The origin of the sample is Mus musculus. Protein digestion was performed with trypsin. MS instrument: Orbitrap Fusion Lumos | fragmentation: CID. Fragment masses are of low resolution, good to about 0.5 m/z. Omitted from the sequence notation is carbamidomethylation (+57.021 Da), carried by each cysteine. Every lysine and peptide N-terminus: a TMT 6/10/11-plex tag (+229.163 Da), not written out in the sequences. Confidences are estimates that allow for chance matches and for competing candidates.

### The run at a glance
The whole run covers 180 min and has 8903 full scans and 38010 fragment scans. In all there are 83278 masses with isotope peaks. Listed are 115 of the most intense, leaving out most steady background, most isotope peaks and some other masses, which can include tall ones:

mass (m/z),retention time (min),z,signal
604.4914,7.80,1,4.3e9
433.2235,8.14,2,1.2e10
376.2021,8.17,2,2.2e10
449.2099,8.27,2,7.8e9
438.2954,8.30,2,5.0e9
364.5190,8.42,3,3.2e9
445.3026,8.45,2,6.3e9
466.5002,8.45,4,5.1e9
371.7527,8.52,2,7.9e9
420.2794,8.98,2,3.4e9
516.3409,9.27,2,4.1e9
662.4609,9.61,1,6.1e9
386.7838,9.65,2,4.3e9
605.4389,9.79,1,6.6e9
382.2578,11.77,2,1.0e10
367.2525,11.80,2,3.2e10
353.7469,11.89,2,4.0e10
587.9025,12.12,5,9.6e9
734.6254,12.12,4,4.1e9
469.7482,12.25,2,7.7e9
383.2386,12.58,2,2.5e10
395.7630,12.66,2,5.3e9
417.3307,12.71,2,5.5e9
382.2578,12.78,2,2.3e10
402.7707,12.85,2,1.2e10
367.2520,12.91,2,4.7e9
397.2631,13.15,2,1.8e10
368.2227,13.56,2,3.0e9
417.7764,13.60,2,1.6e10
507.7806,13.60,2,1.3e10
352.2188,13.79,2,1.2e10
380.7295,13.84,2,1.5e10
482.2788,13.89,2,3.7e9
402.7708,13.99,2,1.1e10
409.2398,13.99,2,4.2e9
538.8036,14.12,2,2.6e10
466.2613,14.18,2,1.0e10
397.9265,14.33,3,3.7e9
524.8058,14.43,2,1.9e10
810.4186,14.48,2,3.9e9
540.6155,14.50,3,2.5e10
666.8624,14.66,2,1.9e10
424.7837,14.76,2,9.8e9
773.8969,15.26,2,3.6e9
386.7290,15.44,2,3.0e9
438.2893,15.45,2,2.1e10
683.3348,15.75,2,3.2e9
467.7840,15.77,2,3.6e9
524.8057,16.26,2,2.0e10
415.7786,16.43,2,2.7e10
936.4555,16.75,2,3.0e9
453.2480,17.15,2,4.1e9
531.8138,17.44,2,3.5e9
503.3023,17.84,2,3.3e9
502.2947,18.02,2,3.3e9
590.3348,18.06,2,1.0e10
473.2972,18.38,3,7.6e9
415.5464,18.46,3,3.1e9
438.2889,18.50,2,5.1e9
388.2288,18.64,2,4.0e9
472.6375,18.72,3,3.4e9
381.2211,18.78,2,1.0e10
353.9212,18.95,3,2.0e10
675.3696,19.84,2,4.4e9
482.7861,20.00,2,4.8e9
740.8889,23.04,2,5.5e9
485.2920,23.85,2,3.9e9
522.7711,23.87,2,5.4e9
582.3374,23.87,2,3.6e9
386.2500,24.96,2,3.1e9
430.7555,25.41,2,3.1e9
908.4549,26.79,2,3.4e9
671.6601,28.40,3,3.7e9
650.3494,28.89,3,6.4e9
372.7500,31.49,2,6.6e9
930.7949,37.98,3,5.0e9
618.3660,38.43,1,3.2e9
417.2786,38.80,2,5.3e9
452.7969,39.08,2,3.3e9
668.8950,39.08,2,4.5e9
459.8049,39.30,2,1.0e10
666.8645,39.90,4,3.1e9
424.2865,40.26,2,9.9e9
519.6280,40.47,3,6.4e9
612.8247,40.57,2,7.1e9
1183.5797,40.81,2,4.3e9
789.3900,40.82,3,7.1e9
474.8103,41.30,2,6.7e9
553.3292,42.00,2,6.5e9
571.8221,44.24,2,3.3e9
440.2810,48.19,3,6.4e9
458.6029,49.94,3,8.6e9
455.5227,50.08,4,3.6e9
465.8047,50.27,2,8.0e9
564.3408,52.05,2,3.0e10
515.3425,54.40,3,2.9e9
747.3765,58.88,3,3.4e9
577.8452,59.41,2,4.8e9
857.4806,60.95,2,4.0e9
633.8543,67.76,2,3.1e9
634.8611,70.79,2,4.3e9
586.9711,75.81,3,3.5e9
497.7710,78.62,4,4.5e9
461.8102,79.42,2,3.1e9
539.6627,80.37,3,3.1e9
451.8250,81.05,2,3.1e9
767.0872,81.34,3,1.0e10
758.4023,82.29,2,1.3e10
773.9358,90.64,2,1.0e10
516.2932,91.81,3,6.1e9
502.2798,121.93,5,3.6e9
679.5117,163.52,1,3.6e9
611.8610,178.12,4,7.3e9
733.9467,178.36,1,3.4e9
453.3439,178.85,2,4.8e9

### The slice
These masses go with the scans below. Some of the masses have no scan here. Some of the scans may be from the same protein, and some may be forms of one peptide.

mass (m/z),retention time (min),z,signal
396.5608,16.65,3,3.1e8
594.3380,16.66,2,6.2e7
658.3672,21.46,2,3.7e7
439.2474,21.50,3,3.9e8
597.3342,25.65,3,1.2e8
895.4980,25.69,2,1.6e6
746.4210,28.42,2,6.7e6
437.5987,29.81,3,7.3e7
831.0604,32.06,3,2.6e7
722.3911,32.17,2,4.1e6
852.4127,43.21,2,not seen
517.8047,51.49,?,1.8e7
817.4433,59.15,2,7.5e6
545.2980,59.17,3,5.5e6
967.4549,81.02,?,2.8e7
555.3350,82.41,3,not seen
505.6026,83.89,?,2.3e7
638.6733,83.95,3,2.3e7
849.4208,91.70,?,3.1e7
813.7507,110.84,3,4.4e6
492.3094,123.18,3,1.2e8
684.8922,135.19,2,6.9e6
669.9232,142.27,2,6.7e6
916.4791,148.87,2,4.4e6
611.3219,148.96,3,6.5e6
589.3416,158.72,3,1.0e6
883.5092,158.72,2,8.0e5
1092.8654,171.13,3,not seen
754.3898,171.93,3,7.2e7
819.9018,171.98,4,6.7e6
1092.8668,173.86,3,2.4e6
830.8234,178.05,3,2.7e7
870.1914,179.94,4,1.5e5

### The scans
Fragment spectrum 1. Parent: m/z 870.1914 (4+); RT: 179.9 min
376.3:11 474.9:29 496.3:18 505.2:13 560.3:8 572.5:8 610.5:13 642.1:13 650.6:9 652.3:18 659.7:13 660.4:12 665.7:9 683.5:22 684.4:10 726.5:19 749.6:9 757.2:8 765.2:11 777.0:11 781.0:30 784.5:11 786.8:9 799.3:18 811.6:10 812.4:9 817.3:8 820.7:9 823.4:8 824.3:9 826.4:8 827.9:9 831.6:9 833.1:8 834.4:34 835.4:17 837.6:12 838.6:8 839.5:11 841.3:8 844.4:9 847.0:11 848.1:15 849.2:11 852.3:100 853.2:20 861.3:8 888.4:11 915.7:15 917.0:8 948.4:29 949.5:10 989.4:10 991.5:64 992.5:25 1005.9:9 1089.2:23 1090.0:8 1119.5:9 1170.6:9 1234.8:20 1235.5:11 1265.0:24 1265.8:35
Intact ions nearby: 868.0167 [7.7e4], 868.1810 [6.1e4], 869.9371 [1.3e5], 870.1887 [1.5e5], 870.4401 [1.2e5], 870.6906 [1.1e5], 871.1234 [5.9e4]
Assigned peaks:
376.3,y1 +K
505.2,y2 +E
652.3,y3 +F
765.2,y4 +L
991.5,y6 +PE
496.3,y6++
1119.5,y7 +Q
560.3,y7++
1265.0,y20++
948.4,b7
784.5,b14-H2O++
1089.2,b19-H2O++
1170.6,b20-H2O++
1234.8,b21-H2O++
949.5,b7 13C
992.5,y6 13C
Match: VSVM[Oxidation]ANTPSGPVEAFDFAEYQPELFEK selected as M+1 (prob. 75%); or VSVMANTP[Oxidation]SGPVEAFDFAEYQPELFEK selected as M+1 (prob. 5%); or VSVMANTPSGP[Oxidation]VEAFDFAEYQPELFEK selected as M+1 (prob. 5%)
Positional isomers that this scan does not fully resolve.
From: Collagen alpha-3(VI) chain (Col6a3, E9PWQ3)

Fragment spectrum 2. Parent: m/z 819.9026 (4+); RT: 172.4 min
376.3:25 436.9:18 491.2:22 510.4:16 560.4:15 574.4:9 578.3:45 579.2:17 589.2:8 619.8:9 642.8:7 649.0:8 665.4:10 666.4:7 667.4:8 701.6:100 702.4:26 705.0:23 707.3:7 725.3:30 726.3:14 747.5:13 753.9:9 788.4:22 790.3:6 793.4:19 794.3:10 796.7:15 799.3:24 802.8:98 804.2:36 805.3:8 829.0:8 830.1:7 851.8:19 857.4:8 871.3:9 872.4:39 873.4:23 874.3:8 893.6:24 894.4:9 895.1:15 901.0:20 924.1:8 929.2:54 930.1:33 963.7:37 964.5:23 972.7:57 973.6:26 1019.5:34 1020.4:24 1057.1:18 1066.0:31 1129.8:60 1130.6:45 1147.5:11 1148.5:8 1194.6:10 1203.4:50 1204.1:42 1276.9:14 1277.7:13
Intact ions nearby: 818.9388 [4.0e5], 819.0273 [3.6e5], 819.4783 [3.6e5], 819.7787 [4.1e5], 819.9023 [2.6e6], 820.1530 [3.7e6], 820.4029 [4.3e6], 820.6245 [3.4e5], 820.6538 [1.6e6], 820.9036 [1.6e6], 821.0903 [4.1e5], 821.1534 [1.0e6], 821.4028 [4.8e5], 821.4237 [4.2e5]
Assigned peaks:
376.3,y1 +K
491.2,y2 +D
578.3,y3 +S
725.3,y4 +M[Oxidation]
872.4,y5 +F
436.9,y5++
1019.5,y6 +F
510.4,y6++
1147.5,y7 +Q
574.4,y7++
667.4,y8++ +W
665.4,b4
701.6,b11++
793.4,b13++ +PS
829.0,b14++ +A
893.6,b15++ +E
929.2,b16++ +A
972.7,b17++ +S
1129.8,b19++ +WQ
1203.4,b20++ +F
1276.9,b21++ +F
707.3,y4-H2O
560.4,b8++ or y3-H2O
579.2,y3 13C
726.3,y4 13C
873.4,y5 13C
1020.4,y6 13C
1148.5,y7 13C
Match: VQHAPPEMGPQPSAEASWQFFM[Oxidation]SDK (prob. 99%)
From: S-arrestin (Sag, P20443)

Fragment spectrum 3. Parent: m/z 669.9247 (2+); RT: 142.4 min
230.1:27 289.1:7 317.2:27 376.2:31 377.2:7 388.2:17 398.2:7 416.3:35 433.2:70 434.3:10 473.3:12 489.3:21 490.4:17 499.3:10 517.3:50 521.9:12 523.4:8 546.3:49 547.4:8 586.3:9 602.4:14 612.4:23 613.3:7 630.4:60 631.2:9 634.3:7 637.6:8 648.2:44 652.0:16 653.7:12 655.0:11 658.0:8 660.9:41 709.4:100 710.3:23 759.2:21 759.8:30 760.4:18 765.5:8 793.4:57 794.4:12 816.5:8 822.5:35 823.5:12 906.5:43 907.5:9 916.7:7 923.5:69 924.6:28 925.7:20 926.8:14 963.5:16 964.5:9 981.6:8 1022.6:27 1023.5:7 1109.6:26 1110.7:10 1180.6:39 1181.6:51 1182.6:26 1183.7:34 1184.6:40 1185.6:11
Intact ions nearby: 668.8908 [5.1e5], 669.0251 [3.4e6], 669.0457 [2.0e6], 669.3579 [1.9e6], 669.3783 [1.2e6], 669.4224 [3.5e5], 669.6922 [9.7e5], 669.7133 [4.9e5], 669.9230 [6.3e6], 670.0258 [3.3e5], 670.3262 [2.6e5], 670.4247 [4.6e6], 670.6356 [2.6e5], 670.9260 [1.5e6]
Assigned peaks:
376.2,y1 +K
433.2,y2 +G
546.3,y3 +L
709.4,y4 +Y
822.5,y5 +I
923.5,y6 +T
1022.6,y7 +V
317.2,b1 +S
416.3,b2 +V
517.3,b3 +T
630.4,b4 +I
793.4,b5 +Y
906.5,b6 +L
963.5,b7 +G
398.2,b2-H2O
499.3,b3-H2O
612.4,b4-H2O
289.1,a1
388.2,a2
489.3,a3
602.4,a4
765.5,a5
660.9,precursor-H2O++
377.2,y1 13C
434.3,y2 13C
547.4,y3 13C
613.3,b4-H2O 13C
631.2,b4 13C
710.3,y4 13C
794.4,b5 13C
823.5,y5 13C
907.5,b6 13C
924.6,y6 13C
964.5,b7 13C
1023.5,y7 13C
Match: SVTIYLGK (prob. 99%)
From: S-arrestin (Sag, P20443)

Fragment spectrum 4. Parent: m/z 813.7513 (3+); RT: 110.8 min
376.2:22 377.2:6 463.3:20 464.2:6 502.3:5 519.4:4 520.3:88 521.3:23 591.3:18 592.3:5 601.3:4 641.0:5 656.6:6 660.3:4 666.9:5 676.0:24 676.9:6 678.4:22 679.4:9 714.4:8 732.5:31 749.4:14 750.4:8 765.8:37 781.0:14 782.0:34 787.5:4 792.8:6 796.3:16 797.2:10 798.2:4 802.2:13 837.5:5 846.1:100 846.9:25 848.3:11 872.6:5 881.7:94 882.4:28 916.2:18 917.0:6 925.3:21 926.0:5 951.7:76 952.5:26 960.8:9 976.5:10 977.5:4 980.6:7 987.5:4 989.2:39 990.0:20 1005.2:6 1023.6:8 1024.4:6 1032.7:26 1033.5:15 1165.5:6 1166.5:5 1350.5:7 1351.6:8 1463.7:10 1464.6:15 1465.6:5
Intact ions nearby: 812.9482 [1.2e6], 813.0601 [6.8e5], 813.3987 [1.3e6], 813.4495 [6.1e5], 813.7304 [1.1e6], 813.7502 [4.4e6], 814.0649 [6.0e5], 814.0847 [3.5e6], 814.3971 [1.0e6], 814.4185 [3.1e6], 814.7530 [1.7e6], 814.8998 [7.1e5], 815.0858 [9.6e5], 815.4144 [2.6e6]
Assigned peaks:
376.2,y1 +K
463.3,y2 +S
520.3,y3 +G
591.3,y4 +A
678.4,y5 +S
749.4,y6 +A
976.5,y8 +QV
781.0,y15++
1165.5,b8
1350.5,b11 +GGA
676.0,b11++
1463.7,b12 +I
732.5,b12++
796.3,b13++ +Q
846.1,b14++ +V
881.7,b15++ +A
925.3,b16++ +S
960.8,b17++ +A
989.2,b18++ +G
1032.7,b19++ +S
502.3,y3-H2O
660.3,y5-H2O
666.9,b11-H2O++
787.5,b13-H2O++
872.6,b15-H2O++
916.2,b16-H2O++
951.7,b17-H2O++
1023.6,b19-H2O++
990.0,y18-NH3++ or y18-H2O++
377.2,y1 13C
464.2,y2 13C
521.3,y3 13C
592.3,y4 13C
679.4,y5 13C
750.4,y6 13C
977.5,y8 13C
1166.5,b8 13C
Match: LTCDCTGQGGAIQVASAGSK (prob. 99%)
From: Tumor necrosis factor receptor type 1-associated DEATH domain protein (Tradd, Q3U0V2)

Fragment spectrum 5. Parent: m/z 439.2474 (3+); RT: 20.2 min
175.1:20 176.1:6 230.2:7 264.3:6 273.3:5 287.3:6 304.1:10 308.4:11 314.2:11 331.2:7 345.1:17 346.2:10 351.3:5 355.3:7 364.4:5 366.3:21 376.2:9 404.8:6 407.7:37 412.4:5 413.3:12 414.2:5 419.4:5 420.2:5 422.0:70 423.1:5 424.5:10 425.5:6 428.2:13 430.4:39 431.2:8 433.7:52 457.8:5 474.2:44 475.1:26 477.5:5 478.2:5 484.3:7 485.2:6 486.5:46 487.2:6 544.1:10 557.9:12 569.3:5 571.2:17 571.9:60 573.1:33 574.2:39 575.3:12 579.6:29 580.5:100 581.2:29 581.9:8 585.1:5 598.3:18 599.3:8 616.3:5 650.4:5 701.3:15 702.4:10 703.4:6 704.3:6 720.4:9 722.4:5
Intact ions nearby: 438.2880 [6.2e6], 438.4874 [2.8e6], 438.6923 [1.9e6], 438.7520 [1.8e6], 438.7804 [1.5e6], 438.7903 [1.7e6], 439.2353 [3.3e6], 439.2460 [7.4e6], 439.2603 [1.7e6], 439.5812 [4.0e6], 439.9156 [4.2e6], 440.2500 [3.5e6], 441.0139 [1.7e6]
Assigned peaks:
175.1,y1 +R
331.2,y2 +R
430.4,y3 +V
308.4,y5++ +NA
422.0,y7++ +VQ
486.5,y8++ +E
345.1,b1 +D
474.2,b2 +E
701.3,b4 +VQ
351.3,b4++
571.2,b8++
314.2,y2-NH3
598.3,y5-NH3
599.3,y5-NH3 13C
Match: DEVQNAVRR (prob. 99%)
From: Collagen alpha-3(VI) chain (Col6a3, E9PWQ3)

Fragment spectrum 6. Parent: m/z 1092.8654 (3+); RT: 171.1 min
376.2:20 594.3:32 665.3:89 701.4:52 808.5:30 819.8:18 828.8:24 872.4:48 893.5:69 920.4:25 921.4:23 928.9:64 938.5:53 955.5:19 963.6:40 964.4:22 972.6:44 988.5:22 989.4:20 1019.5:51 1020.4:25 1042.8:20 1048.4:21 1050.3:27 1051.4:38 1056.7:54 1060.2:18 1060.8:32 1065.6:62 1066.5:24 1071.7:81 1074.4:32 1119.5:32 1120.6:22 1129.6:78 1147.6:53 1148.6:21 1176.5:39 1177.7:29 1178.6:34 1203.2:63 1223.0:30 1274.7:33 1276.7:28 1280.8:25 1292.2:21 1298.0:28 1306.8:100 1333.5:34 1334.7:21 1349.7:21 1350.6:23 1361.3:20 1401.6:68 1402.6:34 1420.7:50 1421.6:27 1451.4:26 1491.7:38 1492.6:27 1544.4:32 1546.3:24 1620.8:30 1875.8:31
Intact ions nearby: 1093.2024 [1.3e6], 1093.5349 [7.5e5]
Same neutral mass as scan 2, in a different charge state. Shared peaks include that scan's b17++, b19++, b20++, b21++, y1, y5, y6 and y7.
Assigned peaks:
376.2,y1 +K
872.4,y5
1019.5,y6 +F
1147.6,y7 +Q
1333.5,y8 +W
1420.7,y9 +S
1491.7,y10 +A
1620.8,y11 +E
1875.8,y14 +PSA
938.5,y14++
1051.4,y16++ +PQ
1306.8,y21++
594.3,b3 +VQH
665.3,b4 +A
988.5,b7 +PPE
1119.5,b8 +M
1176.5,b9 +G
1401.6,b11 +PQ
701.4,b11++
828.8,b14++ +PSA
893.5,b15++ +E
928.9,b16++ +A
972.6,b17++ +S
1065.6,b18++ +W
1129.6,b19++ +Q
1203.2,b20++ +F
1276.7,b21++ +F
1350.6,b22++ +M[Oxidation]
1451.4,b24++ +SD
819.8,b14-H2O++
963.6,b17-H2O++
1056.7,b18-H2O++
920.4,b16-NH3++ or b16-H2O++
1020.4,y6 13C
1120.6,b8 13C
1177.7,b9 13C
1334.7,y8 13C
1402.6,b11 13C
1421.6,y9 13C
1492.6,y10 13C
Match: VQHAPPEMGPQPSAEASWQFFM[Oxidation]SDK (prob. 99%)
From: S-arrestin (Sag, P20443)

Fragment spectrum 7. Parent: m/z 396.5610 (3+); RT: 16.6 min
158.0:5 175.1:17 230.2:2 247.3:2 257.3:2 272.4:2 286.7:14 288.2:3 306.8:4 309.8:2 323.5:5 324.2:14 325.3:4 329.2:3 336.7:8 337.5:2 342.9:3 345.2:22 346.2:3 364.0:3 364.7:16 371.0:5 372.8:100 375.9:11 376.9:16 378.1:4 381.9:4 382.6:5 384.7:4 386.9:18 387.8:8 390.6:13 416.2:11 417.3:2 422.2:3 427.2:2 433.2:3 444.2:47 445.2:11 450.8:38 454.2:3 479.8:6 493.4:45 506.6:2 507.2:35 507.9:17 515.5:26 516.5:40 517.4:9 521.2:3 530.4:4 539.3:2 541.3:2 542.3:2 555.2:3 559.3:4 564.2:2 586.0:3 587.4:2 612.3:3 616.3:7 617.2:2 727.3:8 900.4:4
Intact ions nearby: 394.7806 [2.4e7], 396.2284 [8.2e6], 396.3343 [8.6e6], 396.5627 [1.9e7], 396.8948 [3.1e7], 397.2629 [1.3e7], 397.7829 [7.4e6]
Assigned peaks:
175.1,y1 +R
288.2,y2 +I
345.2,y3 +G
444.2,y4 +V
559.3,y5 +D
616.3,y6 +G
386.9,y7++ +R
416.2,b2 +GE
286.7,b3++ +R
372.8,b5++ +GD
422.2,b6++ +V
900.4,b7 +G
450.8,b7++
507.2,b8++ +I
158.0,y1-NH3
541.3,y5-H2O
555.2,b3-NH3
612.3,b4-NH3
727.3,b5-NH3
390.6,precursor-H2O+++
417.3,b2 13C
445.2,y4 13C
617.2,y6 13C
Match: GERGDVGIR (prob. 99%)
From: Collagen alpha-3(VI) chain (Col6a3, E9PWQ3)

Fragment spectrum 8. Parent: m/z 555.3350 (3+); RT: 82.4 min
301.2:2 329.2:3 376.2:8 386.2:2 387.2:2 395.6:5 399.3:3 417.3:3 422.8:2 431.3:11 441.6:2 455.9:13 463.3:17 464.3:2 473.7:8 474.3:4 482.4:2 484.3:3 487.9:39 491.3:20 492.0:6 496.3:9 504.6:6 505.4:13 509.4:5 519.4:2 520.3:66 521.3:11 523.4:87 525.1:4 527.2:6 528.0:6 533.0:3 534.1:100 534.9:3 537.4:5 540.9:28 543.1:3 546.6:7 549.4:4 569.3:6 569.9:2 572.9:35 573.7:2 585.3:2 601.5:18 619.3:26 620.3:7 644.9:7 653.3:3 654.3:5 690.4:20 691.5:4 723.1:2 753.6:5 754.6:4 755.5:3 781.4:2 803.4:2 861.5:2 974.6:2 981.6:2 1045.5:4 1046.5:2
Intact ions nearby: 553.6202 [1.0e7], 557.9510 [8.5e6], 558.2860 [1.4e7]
Assigned peaks:
376.2,y1 +K
463.3,y2 +S
520.3,y3 +G
619.3,y4 +V
690.4,y5 +A
803.4,y6 +L
386.2,b1 +R
861.5,b6
431.3,b6++
974.6,b7 +L
487.9,b7++
1045.5,b8 +A
523.4,b8++
572.9,b9++ +V
601.5,b10++ +G
644.9,b11++ +S
464.3,y2 13C
521.3,y3 13C
620.3,y4 13C
691.5,y5 13C
1046.5,b8 13C
Match: RGSIM[Oxidation]ALAVGSK (prob. 99%)
From: Collagen alpha-3(VI) chain (Col6a3, E9PWQ3)

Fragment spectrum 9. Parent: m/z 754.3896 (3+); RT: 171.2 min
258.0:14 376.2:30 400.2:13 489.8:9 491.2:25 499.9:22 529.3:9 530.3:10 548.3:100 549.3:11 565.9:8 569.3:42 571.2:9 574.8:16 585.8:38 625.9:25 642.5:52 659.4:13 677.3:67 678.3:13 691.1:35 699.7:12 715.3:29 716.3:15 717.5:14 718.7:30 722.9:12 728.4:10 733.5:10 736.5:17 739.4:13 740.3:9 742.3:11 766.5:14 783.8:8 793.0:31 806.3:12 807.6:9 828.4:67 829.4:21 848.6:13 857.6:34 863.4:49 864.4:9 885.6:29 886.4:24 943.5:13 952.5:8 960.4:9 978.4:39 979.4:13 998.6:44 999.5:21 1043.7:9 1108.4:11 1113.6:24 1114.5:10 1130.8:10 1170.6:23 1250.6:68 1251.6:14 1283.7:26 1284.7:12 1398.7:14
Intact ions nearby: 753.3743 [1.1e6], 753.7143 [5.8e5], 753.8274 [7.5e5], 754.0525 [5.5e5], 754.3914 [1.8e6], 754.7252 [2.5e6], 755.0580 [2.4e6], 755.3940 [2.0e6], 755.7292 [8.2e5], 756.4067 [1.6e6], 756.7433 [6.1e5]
Assigned peaks:
376.2,y1 +K
491.2,y2 +D
548.3,y3 +G
677.3,y4 +E
806.3,y5 +E
863.4,y6 +G
978.4,y7 +D
489.8,y7++
574.8,y9++ +GL
529.3,b3 +GEL
715.3,b5 +GE
828.4,b6 +I
998.6,b8 +GL
1113.6,b9 +D
1170.6,b10 +G
585.8,b10++
1283.7,b11 +L
642.5,b11++
1398.7,b12 +D
728.4,b13++ +G
793.0,b14++ +E
857.6,b15++ +E
943.5,b17++ +GD
530.3,y3-H2O
659.4,y4-H2O
960.4,y7-H2O
565.9,y9-H2O++
691.1,b12-H2O++
848.6,b15-H2O++
549.3,y3 13C
678.3,y4 13C
716.3,b5 13C
829.4,b6 13C
864.4,y6 13C
979.4,y7 13C
999.5,b8 13C
1114.5,b9 13C
1284.7,b11 13C
Match: GELGEIGLDGLDGEEGDK (prob. 99%)
From: Collagen alpha-3(VI) chain (Col6a3, E9PWQ3)

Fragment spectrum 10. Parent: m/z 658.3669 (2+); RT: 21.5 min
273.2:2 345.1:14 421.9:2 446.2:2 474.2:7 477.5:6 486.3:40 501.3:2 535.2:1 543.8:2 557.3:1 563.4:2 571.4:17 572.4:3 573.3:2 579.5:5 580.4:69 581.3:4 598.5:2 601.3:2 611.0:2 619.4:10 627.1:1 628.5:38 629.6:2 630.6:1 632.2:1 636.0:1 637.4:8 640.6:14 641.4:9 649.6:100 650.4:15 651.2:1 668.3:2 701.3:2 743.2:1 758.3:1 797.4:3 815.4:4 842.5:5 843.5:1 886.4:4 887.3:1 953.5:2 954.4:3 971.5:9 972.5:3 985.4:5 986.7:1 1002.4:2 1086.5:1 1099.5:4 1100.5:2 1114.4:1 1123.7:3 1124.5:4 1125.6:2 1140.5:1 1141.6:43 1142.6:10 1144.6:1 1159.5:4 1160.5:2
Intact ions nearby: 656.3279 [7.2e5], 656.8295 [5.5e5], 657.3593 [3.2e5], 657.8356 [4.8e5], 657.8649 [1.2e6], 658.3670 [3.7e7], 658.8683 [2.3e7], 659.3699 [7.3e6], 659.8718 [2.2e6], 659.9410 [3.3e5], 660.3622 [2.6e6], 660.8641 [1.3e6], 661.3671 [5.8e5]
The same neutral mass as scan 5, in a different charge state. Recurring here: scan 5's b1, b2, b8++, y7++ and y8++.
Assigned peaks:
842.5,y7
421.9,y7++
971.5,y8 +E
486.3,y8++
345.1,b1 +D
474.2,b2 +E
815.4,b5 +VQN
886.4,b6 +A
985.4,b7 +V
1141.6,b8 +R
571.4,b8++
953.5,y8-H2O
954.4,y8-NH3
797.4,b5-H2O
1123.7,b8-H2O
1124.5,b8-NH3
649.6,precursor-H2O++
843.5,y7 13C
887.3,b6 13C
972.5,y8 13C
1125.6,b8-NH3 13C
1142.6,b8 13C
Match: DEVQNAVRR (prob. 99%)
From: Collagen alpha-3(VI) chain (Col6a3, E9PWQ3)

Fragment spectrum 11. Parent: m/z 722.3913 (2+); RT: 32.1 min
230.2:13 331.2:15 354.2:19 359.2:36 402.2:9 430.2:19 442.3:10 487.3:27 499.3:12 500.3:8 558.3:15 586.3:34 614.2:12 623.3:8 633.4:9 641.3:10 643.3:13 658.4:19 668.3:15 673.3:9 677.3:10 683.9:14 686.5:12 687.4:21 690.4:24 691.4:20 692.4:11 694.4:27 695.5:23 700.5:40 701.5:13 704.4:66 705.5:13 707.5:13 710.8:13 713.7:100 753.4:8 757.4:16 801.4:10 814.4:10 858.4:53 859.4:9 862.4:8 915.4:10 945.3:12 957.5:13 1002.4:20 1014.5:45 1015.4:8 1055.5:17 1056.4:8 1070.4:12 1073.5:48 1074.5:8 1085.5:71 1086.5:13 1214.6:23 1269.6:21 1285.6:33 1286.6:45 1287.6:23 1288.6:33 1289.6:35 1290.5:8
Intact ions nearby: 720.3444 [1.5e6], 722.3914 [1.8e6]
Assigned peaks:
442.3,y4
687.4,y7 +GTS
801.4,y8 +N
858.4,y9 +G
957.5,y10 +V
1014.5,y11 +G
1085.5,y12 +A
359.2,b1 +E
430.2,b2 +A
487.3,b3 +G
586.3,b4 +V
643.3,b5 +G
757.4,b6 +N
814.4,b7 +G
915.4,b8 +T
1002.4,b9 +S
1073.5,b10 +A
1269.6,b12 +PV
354.2,y3-NH3
1055.5,b10-H2O
331.2,a1
402.2,a2
558.3,a4
713.7,precursor-H2O++
859.4,y9 13C
1015.4,y11 13C
1074.5,b10 13C
1086.5,y12 13C
Match: EAGVGNGTSAPVR (prob. 99%)
From: m7GpppX diphosphatase (Dcps, Q9DAR7)

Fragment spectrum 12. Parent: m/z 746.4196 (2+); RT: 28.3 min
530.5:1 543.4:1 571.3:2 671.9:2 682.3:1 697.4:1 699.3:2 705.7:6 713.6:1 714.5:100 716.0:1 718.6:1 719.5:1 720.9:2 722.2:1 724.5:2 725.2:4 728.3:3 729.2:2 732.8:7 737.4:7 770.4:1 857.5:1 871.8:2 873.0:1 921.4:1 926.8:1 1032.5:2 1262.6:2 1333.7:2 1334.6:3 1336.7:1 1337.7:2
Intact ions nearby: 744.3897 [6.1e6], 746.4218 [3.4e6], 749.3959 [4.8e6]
Assigned peaks:
699.3,b5
770.4,b6 +A
737.4,precursor-H2O++
Match: ANGVQAQM[Oxidation]AK (prob. 90%)
From: RNA-binding motif, single-stranded-interacting protein 1 (Rbms1, Q91W59) (or a close relative)

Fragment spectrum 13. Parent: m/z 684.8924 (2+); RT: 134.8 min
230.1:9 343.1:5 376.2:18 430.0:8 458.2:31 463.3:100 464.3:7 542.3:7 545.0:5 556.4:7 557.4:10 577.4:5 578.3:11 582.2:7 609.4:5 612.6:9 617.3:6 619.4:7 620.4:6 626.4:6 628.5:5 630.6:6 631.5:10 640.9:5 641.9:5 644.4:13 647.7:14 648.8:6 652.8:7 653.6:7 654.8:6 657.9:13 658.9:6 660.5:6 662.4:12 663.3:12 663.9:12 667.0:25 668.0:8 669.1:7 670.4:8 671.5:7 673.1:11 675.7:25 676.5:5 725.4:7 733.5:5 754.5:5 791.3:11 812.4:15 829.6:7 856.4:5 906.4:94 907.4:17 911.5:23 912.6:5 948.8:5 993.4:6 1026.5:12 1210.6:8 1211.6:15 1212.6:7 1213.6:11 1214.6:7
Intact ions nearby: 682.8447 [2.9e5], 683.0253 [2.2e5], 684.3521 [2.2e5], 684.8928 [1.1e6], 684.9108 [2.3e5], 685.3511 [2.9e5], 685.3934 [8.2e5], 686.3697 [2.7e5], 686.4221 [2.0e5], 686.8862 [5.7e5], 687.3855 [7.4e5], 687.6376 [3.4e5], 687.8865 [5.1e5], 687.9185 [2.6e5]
Assigned peaks:
376.2,y1 +K
463.3,y2 +S
578.3,y3 +N[Deamidated]
725.4,y4 +F
812.4,y5 +S
911.5,y6 +V
1026.5,y7 +D
343.1,b1 +I
458.2,b2 +D
557.4,b3 +V
644.4,b4 +S
791.3,b5 +F
906.4,b6 +N[Deamidated]
993.4,b7 +S
626.4,b4-H2O
675.7,precursor-H2O++
464.3,y2 13C
907.4,b6 13C
912.6,y6 13C
Match: IDVSFN[Deamidated]SK (prob. 99%)
From: Nidogen-2 (Nid2, O88322)

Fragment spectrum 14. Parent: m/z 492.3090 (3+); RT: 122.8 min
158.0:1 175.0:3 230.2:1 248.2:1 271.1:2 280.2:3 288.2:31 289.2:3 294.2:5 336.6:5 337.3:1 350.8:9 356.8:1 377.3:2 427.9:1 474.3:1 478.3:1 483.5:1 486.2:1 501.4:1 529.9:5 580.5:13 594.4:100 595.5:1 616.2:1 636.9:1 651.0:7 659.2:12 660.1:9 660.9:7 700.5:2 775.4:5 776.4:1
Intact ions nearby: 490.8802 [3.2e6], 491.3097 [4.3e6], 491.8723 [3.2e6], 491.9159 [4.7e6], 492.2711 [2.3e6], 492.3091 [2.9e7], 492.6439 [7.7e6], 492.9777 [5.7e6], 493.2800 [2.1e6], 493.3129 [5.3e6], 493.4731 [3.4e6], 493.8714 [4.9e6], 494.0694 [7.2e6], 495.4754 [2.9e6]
Assigned peaks:
175.0,y1 +R
288.2,y2 +I
775.4,y7
294.2,b1++ +K
350.8,b2++ +L
529.9,b6++
594.4,b7++ +E
651.0,b8++ +I
776.4,y7 13C
Match: KLPGFGEIR (prob. 99%)
From: Interphotoreceptor matrix proteoglycan 1 (Impg1, Q8R1W8)

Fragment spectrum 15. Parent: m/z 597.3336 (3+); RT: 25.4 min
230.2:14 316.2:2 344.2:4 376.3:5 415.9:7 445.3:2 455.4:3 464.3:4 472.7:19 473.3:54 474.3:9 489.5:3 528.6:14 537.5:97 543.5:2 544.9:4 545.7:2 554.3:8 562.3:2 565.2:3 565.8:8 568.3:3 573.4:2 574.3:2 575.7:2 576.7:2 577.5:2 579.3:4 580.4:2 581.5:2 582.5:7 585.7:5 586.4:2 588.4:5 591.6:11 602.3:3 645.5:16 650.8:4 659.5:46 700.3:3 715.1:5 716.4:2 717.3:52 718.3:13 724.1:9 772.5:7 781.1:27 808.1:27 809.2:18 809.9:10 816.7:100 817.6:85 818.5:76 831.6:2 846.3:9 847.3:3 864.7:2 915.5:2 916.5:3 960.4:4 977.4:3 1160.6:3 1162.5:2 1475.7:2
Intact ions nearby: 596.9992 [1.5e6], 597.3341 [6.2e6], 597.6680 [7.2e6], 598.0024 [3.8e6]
Assigned peaks:
376.3,y1 +K
415.9,y3++ +KP
472.7,y4++ +N
537.5,y5++ +E
724.1,y8++ +EED
344.2,b1 +N
602.3,b3 +EE
717.3,b4 +D
846.3,b5 +E
960.4,b6 +N
528.6,y5-H2O++
715.1,y8-H2O++
700.3,b4-NH3
316.2,a1
445.3,a2
574.3,a3
473.3,y2 or b2
659.5,y7++ or b7++
591.6,precursor-H2O+++
718.3,b4 13C
847.3,b5 13C
Match: NEEDENKPK (prob. 99%)
From: Uncharacterized protein KIAA0513 (Kiaa0513, Q8R0A7)

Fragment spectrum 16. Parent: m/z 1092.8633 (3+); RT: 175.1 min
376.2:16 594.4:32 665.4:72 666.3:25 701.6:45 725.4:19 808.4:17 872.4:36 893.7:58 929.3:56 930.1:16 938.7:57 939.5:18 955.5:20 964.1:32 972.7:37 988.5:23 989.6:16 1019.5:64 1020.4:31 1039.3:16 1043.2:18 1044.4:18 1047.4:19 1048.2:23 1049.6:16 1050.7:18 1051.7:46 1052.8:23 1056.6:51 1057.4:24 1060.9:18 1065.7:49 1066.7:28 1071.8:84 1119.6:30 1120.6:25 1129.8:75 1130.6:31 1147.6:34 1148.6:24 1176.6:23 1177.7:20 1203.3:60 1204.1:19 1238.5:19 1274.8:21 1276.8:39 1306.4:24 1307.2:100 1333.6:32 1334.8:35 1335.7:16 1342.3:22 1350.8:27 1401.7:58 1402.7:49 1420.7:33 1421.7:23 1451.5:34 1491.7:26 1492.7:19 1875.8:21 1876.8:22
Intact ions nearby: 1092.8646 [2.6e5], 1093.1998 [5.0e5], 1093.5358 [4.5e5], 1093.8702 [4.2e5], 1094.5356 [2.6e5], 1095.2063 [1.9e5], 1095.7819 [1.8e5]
The same precursor as scan 6, but 4 min later. Shared peaks include that scan's y6, y7, y8, y9, y10, y14, y14++ and y21++.
Assigned peaks:
376.2,y1 +K
725.4,y4 +M[Oxidation]SD
872.4,y5 +F
1019.5,y6 +F
1147.6,y7 +Q
1333.6,y8 +W
1420.7,y9 +S
1491.7,y10 +A
1875.8,y14
938.7,y14++
1306.4,y21++
1342.3,y22++ +A
594.4,b3 +VQH
665.4,b4 +A
988.5,b7 +PPE
1119.6,b8 +M
1176.6,b9 +G
1401.7,b11 +PQ
701.6,b11++
893.7,b15++
929.3,b16++ +A
972.7,b17++ +S
1065.7,b18++ +W
1129.8,b19++ +Q
1203.3,b20++ +F
1276.8,b21++ +F
1451.5,b24++ +M[Oxidation]SD
1056.6,b18-H2O++
666.3,b4 13C
989.6,b7 13C
1020.4,y6 13C
1120.6,b8 13C
1148.6,y7 13C
1177.7,b9 13C
1402.7,b11 13C
1421.7,y9 13C
1492.7,y10 13C
1876.8,y14 13C
Match: VQHAPPEMGPQPSAEASWQFFM[Oxidation]SDK (prob. 99%)
From: S-arrestin (Sag, P20443)

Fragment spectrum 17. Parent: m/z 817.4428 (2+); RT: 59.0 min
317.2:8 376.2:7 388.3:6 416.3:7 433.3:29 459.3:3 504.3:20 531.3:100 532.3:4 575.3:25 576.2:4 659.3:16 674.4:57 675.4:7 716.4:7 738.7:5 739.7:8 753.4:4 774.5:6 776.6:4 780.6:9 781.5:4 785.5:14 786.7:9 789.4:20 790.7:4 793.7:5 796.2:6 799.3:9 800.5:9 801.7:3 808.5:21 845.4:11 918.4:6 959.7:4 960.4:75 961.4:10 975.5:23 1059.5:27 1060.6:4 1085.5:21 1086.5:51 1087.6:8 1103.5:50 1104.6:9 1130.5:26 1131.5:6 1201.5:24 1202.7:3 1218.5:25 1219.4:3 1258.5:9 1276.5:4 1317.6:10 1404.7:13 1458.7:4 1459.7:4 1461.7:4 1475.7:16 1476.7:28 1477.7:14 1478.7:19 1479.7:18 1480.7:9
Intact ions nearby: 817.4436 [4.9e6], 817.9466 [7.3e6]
Assigned peaks:
376.2,y1 +K
433.3,y2 +G
504.3,y3 +A
575.3,y4 +A
674.4,y5 +V
789.4,y6 +D
918.4,y7 +E
975.5,y8 +G
1103.5,y9 +Q
1218.5,y10 +D
1317.6,y11 +V
317.2,b1 +S
531.3,b3 +VD
659.3,b4 +Q
716.4,b5 +G
845.4,b6 +E
960.4,b7 +D
1059.5,b8 +V
1130.5,b9 +A
1201.5,b10 +A
1258.5,b11 +G
1085.5,y9-H2O
1086.5,y9-NH3
388.3,a2
808.5,precursor-H2O++
532.3,b3 13C
576.2,y4 13C
675.4,y5 13C
961.4,b7 13C
1060.6,b8 13C
1087.6,y9-NH3 13C
1104.6,y9 13C
1131.5,b9 13C
1202.7,b10 13C
1219.4,y10 13C
Match: SVDQGEDVAAGK (prob. 99%)
From: PDZ domain-containing protein 8 (Pdzd8, B9EJ80)

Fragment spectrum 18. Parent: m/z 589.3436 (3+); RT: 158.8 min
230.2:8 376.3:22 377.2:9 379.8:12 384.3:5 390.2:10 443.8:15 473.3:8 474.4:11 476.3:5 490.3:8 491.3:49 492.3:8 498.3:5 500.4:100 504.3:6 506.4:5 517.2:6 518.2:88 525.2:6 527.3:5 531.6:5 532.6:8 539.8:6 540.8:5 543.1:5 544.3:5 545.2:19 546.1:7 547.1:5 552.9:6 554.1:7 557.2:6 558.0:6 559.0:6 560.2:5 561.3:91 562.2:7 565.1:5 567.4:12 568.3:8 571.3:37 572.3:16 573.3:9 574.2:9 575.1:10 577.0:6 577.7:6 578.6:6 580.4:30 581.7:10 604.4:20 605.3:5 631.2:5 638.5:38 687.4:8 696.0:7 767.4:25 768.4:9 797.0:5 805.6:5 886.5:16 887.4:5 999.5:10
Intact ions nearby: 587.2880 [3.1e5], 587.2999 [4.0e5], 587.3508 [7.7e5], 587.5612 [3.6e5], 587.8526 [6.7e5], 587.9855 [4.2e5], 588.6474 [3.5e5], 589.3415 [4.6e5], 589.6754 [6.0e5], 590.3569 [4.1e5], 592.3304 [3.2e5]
Assigned peaks:
376.3,y1 +K
491.3,y2 +D
604.4,y3 +L
767.4,y4 +Y
384.3,y4++
687.4,b5
379.8,b6++ +A
886.5,b7 +Q
443.8,b7++
999.5,b8 +I
500.4,b8++
638.5,b10++ +YL
696.0,b11++ +D
473.3,y2-H2O
474.4,y2-NH3
492.3,y2 13C
605.3,y3 13C
768.4,y4 13C
887.4,b7 13C
Match: GSLAEAQIYLDK (prob. 99%)
From: Antiviral innate immune response effector IFIT1 (Ifit1, Q64282)

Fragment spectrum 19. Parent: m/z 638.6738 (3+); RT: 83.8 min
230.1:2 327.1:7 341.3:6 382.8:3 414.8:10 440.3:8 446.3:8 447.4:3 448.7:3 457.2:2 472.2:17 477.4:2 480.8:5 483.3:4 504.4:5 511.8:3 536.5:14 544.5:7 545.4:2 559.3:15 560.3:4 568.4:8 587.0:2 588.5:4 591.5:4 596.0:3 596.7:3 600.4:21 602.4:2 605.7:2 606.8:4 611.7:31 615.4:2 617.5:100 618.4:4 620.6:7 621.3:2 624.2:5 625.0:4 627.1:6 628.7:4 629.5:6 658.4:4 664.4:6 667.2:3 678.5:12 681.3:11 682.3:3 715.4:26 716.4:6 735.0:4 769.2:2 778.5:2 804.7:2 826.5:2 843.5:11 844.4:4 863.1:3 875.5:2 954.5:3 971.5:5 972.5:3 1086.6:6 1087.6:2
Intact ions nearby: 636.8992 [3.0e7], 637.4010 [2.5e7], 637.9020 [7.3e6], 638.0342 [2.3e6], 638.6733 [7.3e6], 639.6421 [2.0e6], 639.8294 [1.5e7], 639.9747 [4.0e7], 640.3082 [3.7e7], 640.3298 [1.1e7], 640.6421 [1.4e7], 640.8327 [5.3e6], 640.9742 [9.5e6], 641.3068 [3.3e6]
Assigned peaks:
446.3,y4
559.3,y5 +I
658.4,y6 +V
715.4,y7 +G
843.5,y8 +Q
971.5,y9 +Q
1086.6,y10 +D
617.5,y11++ +M[Oxidation]
457.2,b2 +LN
681.3,b4 +SH
414.8,b5++ +M[Oxidation]
472.2,b6++ +D
536.5,b7++ +Q
600.4,b8++ +Q
678.5,b10++ +GV
735.0,b11++ +I
440.3,b2-NH3
447.4,y4 13C
560.3,y5 13C
682.3,b4 13C
716.4,y7 13C
844.4,y8 13C
972.5,y9 13C
1087.6,y10 13C
Match: LNSHM[Oxidation]DQQGVISAIR (prob. 99%)
From: Collagen alpha-3(VI) chain (Col6a3, E9PWQ3)

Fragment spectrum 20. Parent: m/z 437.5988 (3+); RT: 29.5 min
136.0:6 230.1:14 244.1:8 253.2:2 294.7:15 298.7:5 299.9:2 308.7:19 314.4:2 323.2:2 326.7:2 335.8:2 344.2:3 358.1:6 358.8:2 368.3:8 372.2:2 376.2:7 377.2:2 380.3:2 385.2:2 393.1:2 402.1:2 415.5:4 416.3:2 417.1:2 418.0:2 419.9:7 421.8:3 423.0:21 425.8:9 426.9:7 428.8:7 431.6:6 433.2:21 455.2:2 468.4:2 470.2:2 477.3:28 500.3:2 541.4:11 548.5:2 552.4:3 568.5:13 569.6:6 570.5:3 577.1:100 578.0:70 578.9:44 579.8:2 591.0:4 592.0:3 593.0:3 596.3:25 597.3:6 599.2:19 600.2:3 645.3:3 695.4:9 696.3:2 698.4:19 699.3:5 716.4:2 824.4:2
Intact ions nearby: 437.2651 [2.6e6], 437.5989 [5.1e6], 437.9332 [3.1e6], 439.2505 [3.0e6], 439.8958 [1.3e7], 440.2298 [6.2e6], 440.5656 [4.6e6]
Assigned peaks:
376.2,y1 +K
433.2,y2 +G
596.3,y3 +Y
695.4,y4 +V
824.4,y5 +E
244.1,b2++ +TR
308.7,b3++ +E
468.4,b6++ +VYG
470.2,b2-NH3
599.2,b3-NH3
698.4,b4-NH3
136.0,imm Y
377.2,y1 13C
597.3,y3 13C
600.2,b3-NH3 13C
696.3,y4 13C
699.3,b4-NH3 13C
Match: TREVYGK (prob. 95%)
From: Rod cGMP-specific 3',5'-cyclic phosphodiesterase subunit alpha (Pde6a, P27664)

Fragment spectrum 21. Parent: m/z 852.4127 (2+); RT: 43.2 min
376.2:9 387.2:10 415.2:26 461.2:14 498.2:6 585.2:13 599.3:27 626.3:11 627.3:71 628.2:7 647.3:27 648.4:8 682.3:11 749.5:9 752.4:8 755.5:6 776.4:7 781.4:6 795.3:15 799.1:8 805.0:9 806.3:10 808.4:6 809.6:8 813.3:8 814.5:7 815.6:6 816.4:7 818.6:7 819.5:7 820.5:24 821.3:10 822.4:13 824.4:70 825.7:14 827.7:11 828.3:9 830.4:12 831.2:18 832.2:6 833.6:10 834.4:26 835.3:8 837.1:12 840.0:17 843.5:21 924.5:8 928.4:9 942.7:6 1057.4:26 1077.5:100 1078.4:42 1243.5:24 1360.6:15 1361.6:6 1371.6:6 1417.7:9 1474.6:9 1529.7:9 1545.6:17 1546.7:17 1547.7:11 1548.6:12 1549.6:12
Assigned peaks:
461.2,y4
647.3,y6 +GE
776.4,y7 +E
1077.5,y10 +PGF
1360.6,y13 +PGQ[Deamidated]
1417.7,y14 +G
498.2,b4
627.3,b5 +Q[Deamidated]
781.4,b7 +PG
928.4,b8 +F
1057.4,b9 +E
1243.5,b11 +GE
1371.6,b12 +Q
1529.7,b14 +GT
599.3,a5
843.5,precursor-H2O++
628.2,b5 13C
648.4,y6 13C
1078.4,y10 13C
1361.6,y13 13C
Match: GGPGQ[Deamidated]PGFEGEQGTR (prob. 98%)
From: Collagen alpha-3(VI) chain (Col6a3, E9PWQ3)

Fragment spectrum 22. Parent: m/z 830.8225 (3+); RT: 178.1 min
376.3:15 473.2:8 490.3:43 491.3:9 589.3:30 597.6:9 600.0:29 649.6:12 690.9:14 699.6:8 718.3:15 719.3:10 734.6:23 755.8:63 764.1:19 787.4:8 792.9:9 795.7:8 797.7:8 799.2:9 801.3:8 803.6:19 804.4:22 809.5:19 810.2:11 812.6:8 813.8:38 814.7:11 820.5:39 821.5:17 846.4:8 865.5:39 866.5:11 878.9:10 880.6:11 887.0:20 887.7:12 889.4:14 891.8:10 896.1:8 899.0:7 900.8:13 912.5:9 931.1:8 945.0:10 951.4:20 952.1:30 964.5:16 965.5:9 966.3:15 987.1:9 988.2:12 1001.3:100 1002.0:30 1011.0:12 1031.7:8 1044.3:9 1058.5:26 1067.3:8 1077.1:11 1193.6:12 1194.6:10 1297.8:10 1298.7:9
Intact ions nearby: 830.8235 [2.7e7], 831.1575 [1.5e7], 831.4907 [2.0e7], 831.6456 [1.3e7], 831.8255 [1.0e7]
Assigned peaks:
376.3,y1 +K
490.3,y2 +N
589.3,y3 +V
718.3,y4 +E
865.5,y5 +M[Oxidation]
964.5,y6 +V
1193.6,y8 +TQ
787.4,y12++
820.5,b5
600.0,b9++
1297.8,b10 +V
649.6,b10++
764.1,b12++ +TQ
813.8,b13++ +V
887.0,b14++ +M[Oxidation]
1001.3,b16++ +EV
473.2,y2-NH3
690.9,b11-H2O++
491.3,y2 13C
821.5,b5 13C
866.5,y5 13C
965.5,y6 13C
1194.6,y8 13C
1298.7,b10 13C
Match: HIVLQPPAIVTQVM[Oxidation]EVNK (prob. 99%)
From: Collagen alpha-3(VI) chain (Col6a3, E9PWQ3)

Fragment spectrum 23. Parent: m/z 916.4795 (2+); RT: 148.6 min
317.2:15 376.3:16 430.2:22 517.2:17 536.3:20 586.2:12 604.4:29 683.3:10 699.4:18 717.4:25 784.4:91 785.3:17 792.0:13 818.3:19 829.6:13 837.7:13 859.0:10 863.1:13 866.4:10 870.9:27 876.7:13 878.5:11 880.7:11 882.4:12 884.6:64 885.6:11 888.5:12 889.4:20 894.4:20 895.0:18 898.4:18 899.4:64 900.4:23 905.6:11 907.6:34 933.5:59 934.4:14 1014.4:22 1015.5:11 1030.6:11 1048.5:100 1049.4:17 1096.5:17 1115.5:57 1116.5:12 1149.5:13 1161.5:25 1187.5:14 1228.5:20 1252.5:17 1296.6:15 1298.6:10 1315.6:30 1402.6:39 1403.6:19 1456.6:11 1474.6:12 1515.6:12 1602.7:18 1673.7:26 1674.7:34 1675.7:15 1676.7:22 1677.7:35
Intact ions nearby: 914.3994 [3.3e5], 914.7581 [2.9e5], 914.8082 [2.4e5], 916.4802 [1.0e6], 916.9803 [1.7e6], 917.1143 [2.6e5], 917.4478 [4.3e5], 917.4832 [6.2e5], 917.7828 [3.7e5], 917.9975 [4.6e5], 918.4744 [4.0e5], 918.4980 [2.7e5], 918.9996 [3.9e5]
Assigned peaks:
376.3,y1 +K
536.3,y2 +C
683.3,y3 +F
784.4,y4 +T
899.4,y5 +D
1014.4,y6 +D
1115.5,y7 +T
1228.5,y8 +L
1315.6,y9 +S
1402.6,y10 +S
1515.6,y11 +I
317.2,b1 +S
430.2,b2 +I
517.2,b3 +S
604.4,b4 +S
717.4,b5 +L
818.3,b6 +T
933.5,b7 +D
1048.5,b8 +D
1149.5,b9 +T
1296.6,b10 +F
1456.6,b11 +C
882.4,y5-NH3
1298.6,y9-NH3
586.2,b4-H2O
699.4,b5-H2O
1030.6,b8-H2O
907.6,precursor-H2O++
785.3,y4 13C
900.4,y5 13C
934.4,b7 13C
1015.5,y6 13C
1049.4,b8 13C
1116.5,y7 13C
1403.6,y10 13C
Match: SISSLTDDTFCK (prob. 99%)
From: Mimecan (Ogn, Q62000)

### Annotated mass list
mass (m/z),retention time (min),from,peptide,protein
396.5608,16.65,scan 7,GERGDVGIR,Col6a3
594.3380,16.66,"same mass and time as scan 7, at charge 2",GERGDVGIR,Col6a3
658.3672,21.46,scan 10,DEVQNAVRR,Col6a3
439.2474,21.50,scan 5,DEVQNAVRR,Col6a3
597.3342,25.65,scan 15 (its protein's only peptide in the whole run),NEEDENKPK,Kiaa0513 (rests on one peptide)
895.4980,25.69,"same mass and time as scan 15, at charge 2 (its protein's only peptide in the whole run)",NEEDENKPK,Kiaa0513 (rests on one peptide)
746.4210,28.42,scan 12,ANGVQAQM[Oxidation]AK,Rbms1 (or a close relative)
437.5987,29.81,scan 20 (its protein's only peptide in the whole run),TREVYGK,Pde6a (rests on one peptide)
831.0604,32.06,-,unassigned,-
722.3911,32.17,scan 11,EAGVGNGTSAPVR,Dcps
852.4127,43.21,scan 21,GGPGQ[Deamidated]PGFEGEQGTR,Col6a3
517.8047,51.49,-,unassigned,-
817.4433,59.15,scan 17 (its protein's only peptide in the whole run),SVDQGEDVAAGK,Pdzd8 (rests on one peptide)
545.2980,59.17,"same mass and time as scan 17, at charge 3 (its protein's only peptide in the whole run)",SVDQGEDVAAGK,Pdzd8 (rests on one peptide)
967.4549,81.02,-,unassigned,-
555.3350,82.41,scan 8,RGSIM[Oxidation]ALAVGSK,Col6a3
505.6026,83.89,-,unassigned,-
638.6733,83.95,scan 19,LNSHM[Oxidation]DQQGVISAIR,Col6a3
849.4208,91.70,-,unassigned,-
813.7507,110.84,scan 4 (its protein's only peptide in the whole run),LTCDCTGQGGAIQVASAGSK,Tradd (rests on one peptide)
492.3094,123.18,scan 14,KLPGFGEIR,Impg1
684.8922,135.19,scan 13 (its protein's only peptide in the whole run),IDVSFN[Deamidated]SK,Nid2 (rests on one peptide)
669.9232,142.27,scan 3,SVTIYLGK,Sag
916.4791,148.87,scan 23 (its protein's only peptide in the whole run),SISSLTDDTFCK,Ogn (rests on one peptide)
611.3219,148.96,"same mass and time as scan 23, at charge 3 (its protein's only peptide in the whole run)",SISSLTDDTFCK,Ogn (rests on one peptide)
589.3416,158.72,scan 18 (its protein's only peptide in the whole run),GSLAEAQIYLDK,Ifit1 (rests on one peptide)
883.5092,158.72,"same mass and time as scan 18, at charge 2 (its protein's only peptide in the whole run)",GSLAEAQIYLDK,Ifit1 (rests on one peptide)
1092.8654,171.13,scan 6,VQHAPPEMGPQPSAEASWQFFM[Oxidation]SDK,Sag
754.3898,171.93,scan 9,GELGEIGLDGLDGEEGDK,Col6a3
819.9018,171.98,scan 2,VQHAPPEMGPQPSAEASWQFFM[Oxidation]SDK,Sag
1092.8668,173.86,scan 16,VQHAPPEMGPQPSAEASWQFFM[Oxidation]SDK,Sag
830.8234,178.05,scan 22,HIVLQPPAIVTQVM[Oxidation]EVNK,Col6a3
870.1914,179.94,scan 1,VSVM[Oxidation]ANTPSGPVEAFDFAEYQPELFEK selected as M+1 (site uncertain),Col6a3

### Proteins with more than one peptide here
- Scans 1, 5, 7, 8, 9, 10, 19, 21 and 22: 8 peptides of Collagen alpha-3(VI) chain (Col6a3, E9PWQ3). These scans cover residues 425-442, 573-584, 1079-1093, 1290-1298, 1884-1910, 2101-2118, 2143-2151 and 2210-2224 of its 3284 residues.
- Scans 2, 3, 6 and 16: 2 peptides of S-arrestin (Sag, P20443). These scans cover residues 22-29 and 178-202 of its 403 residues.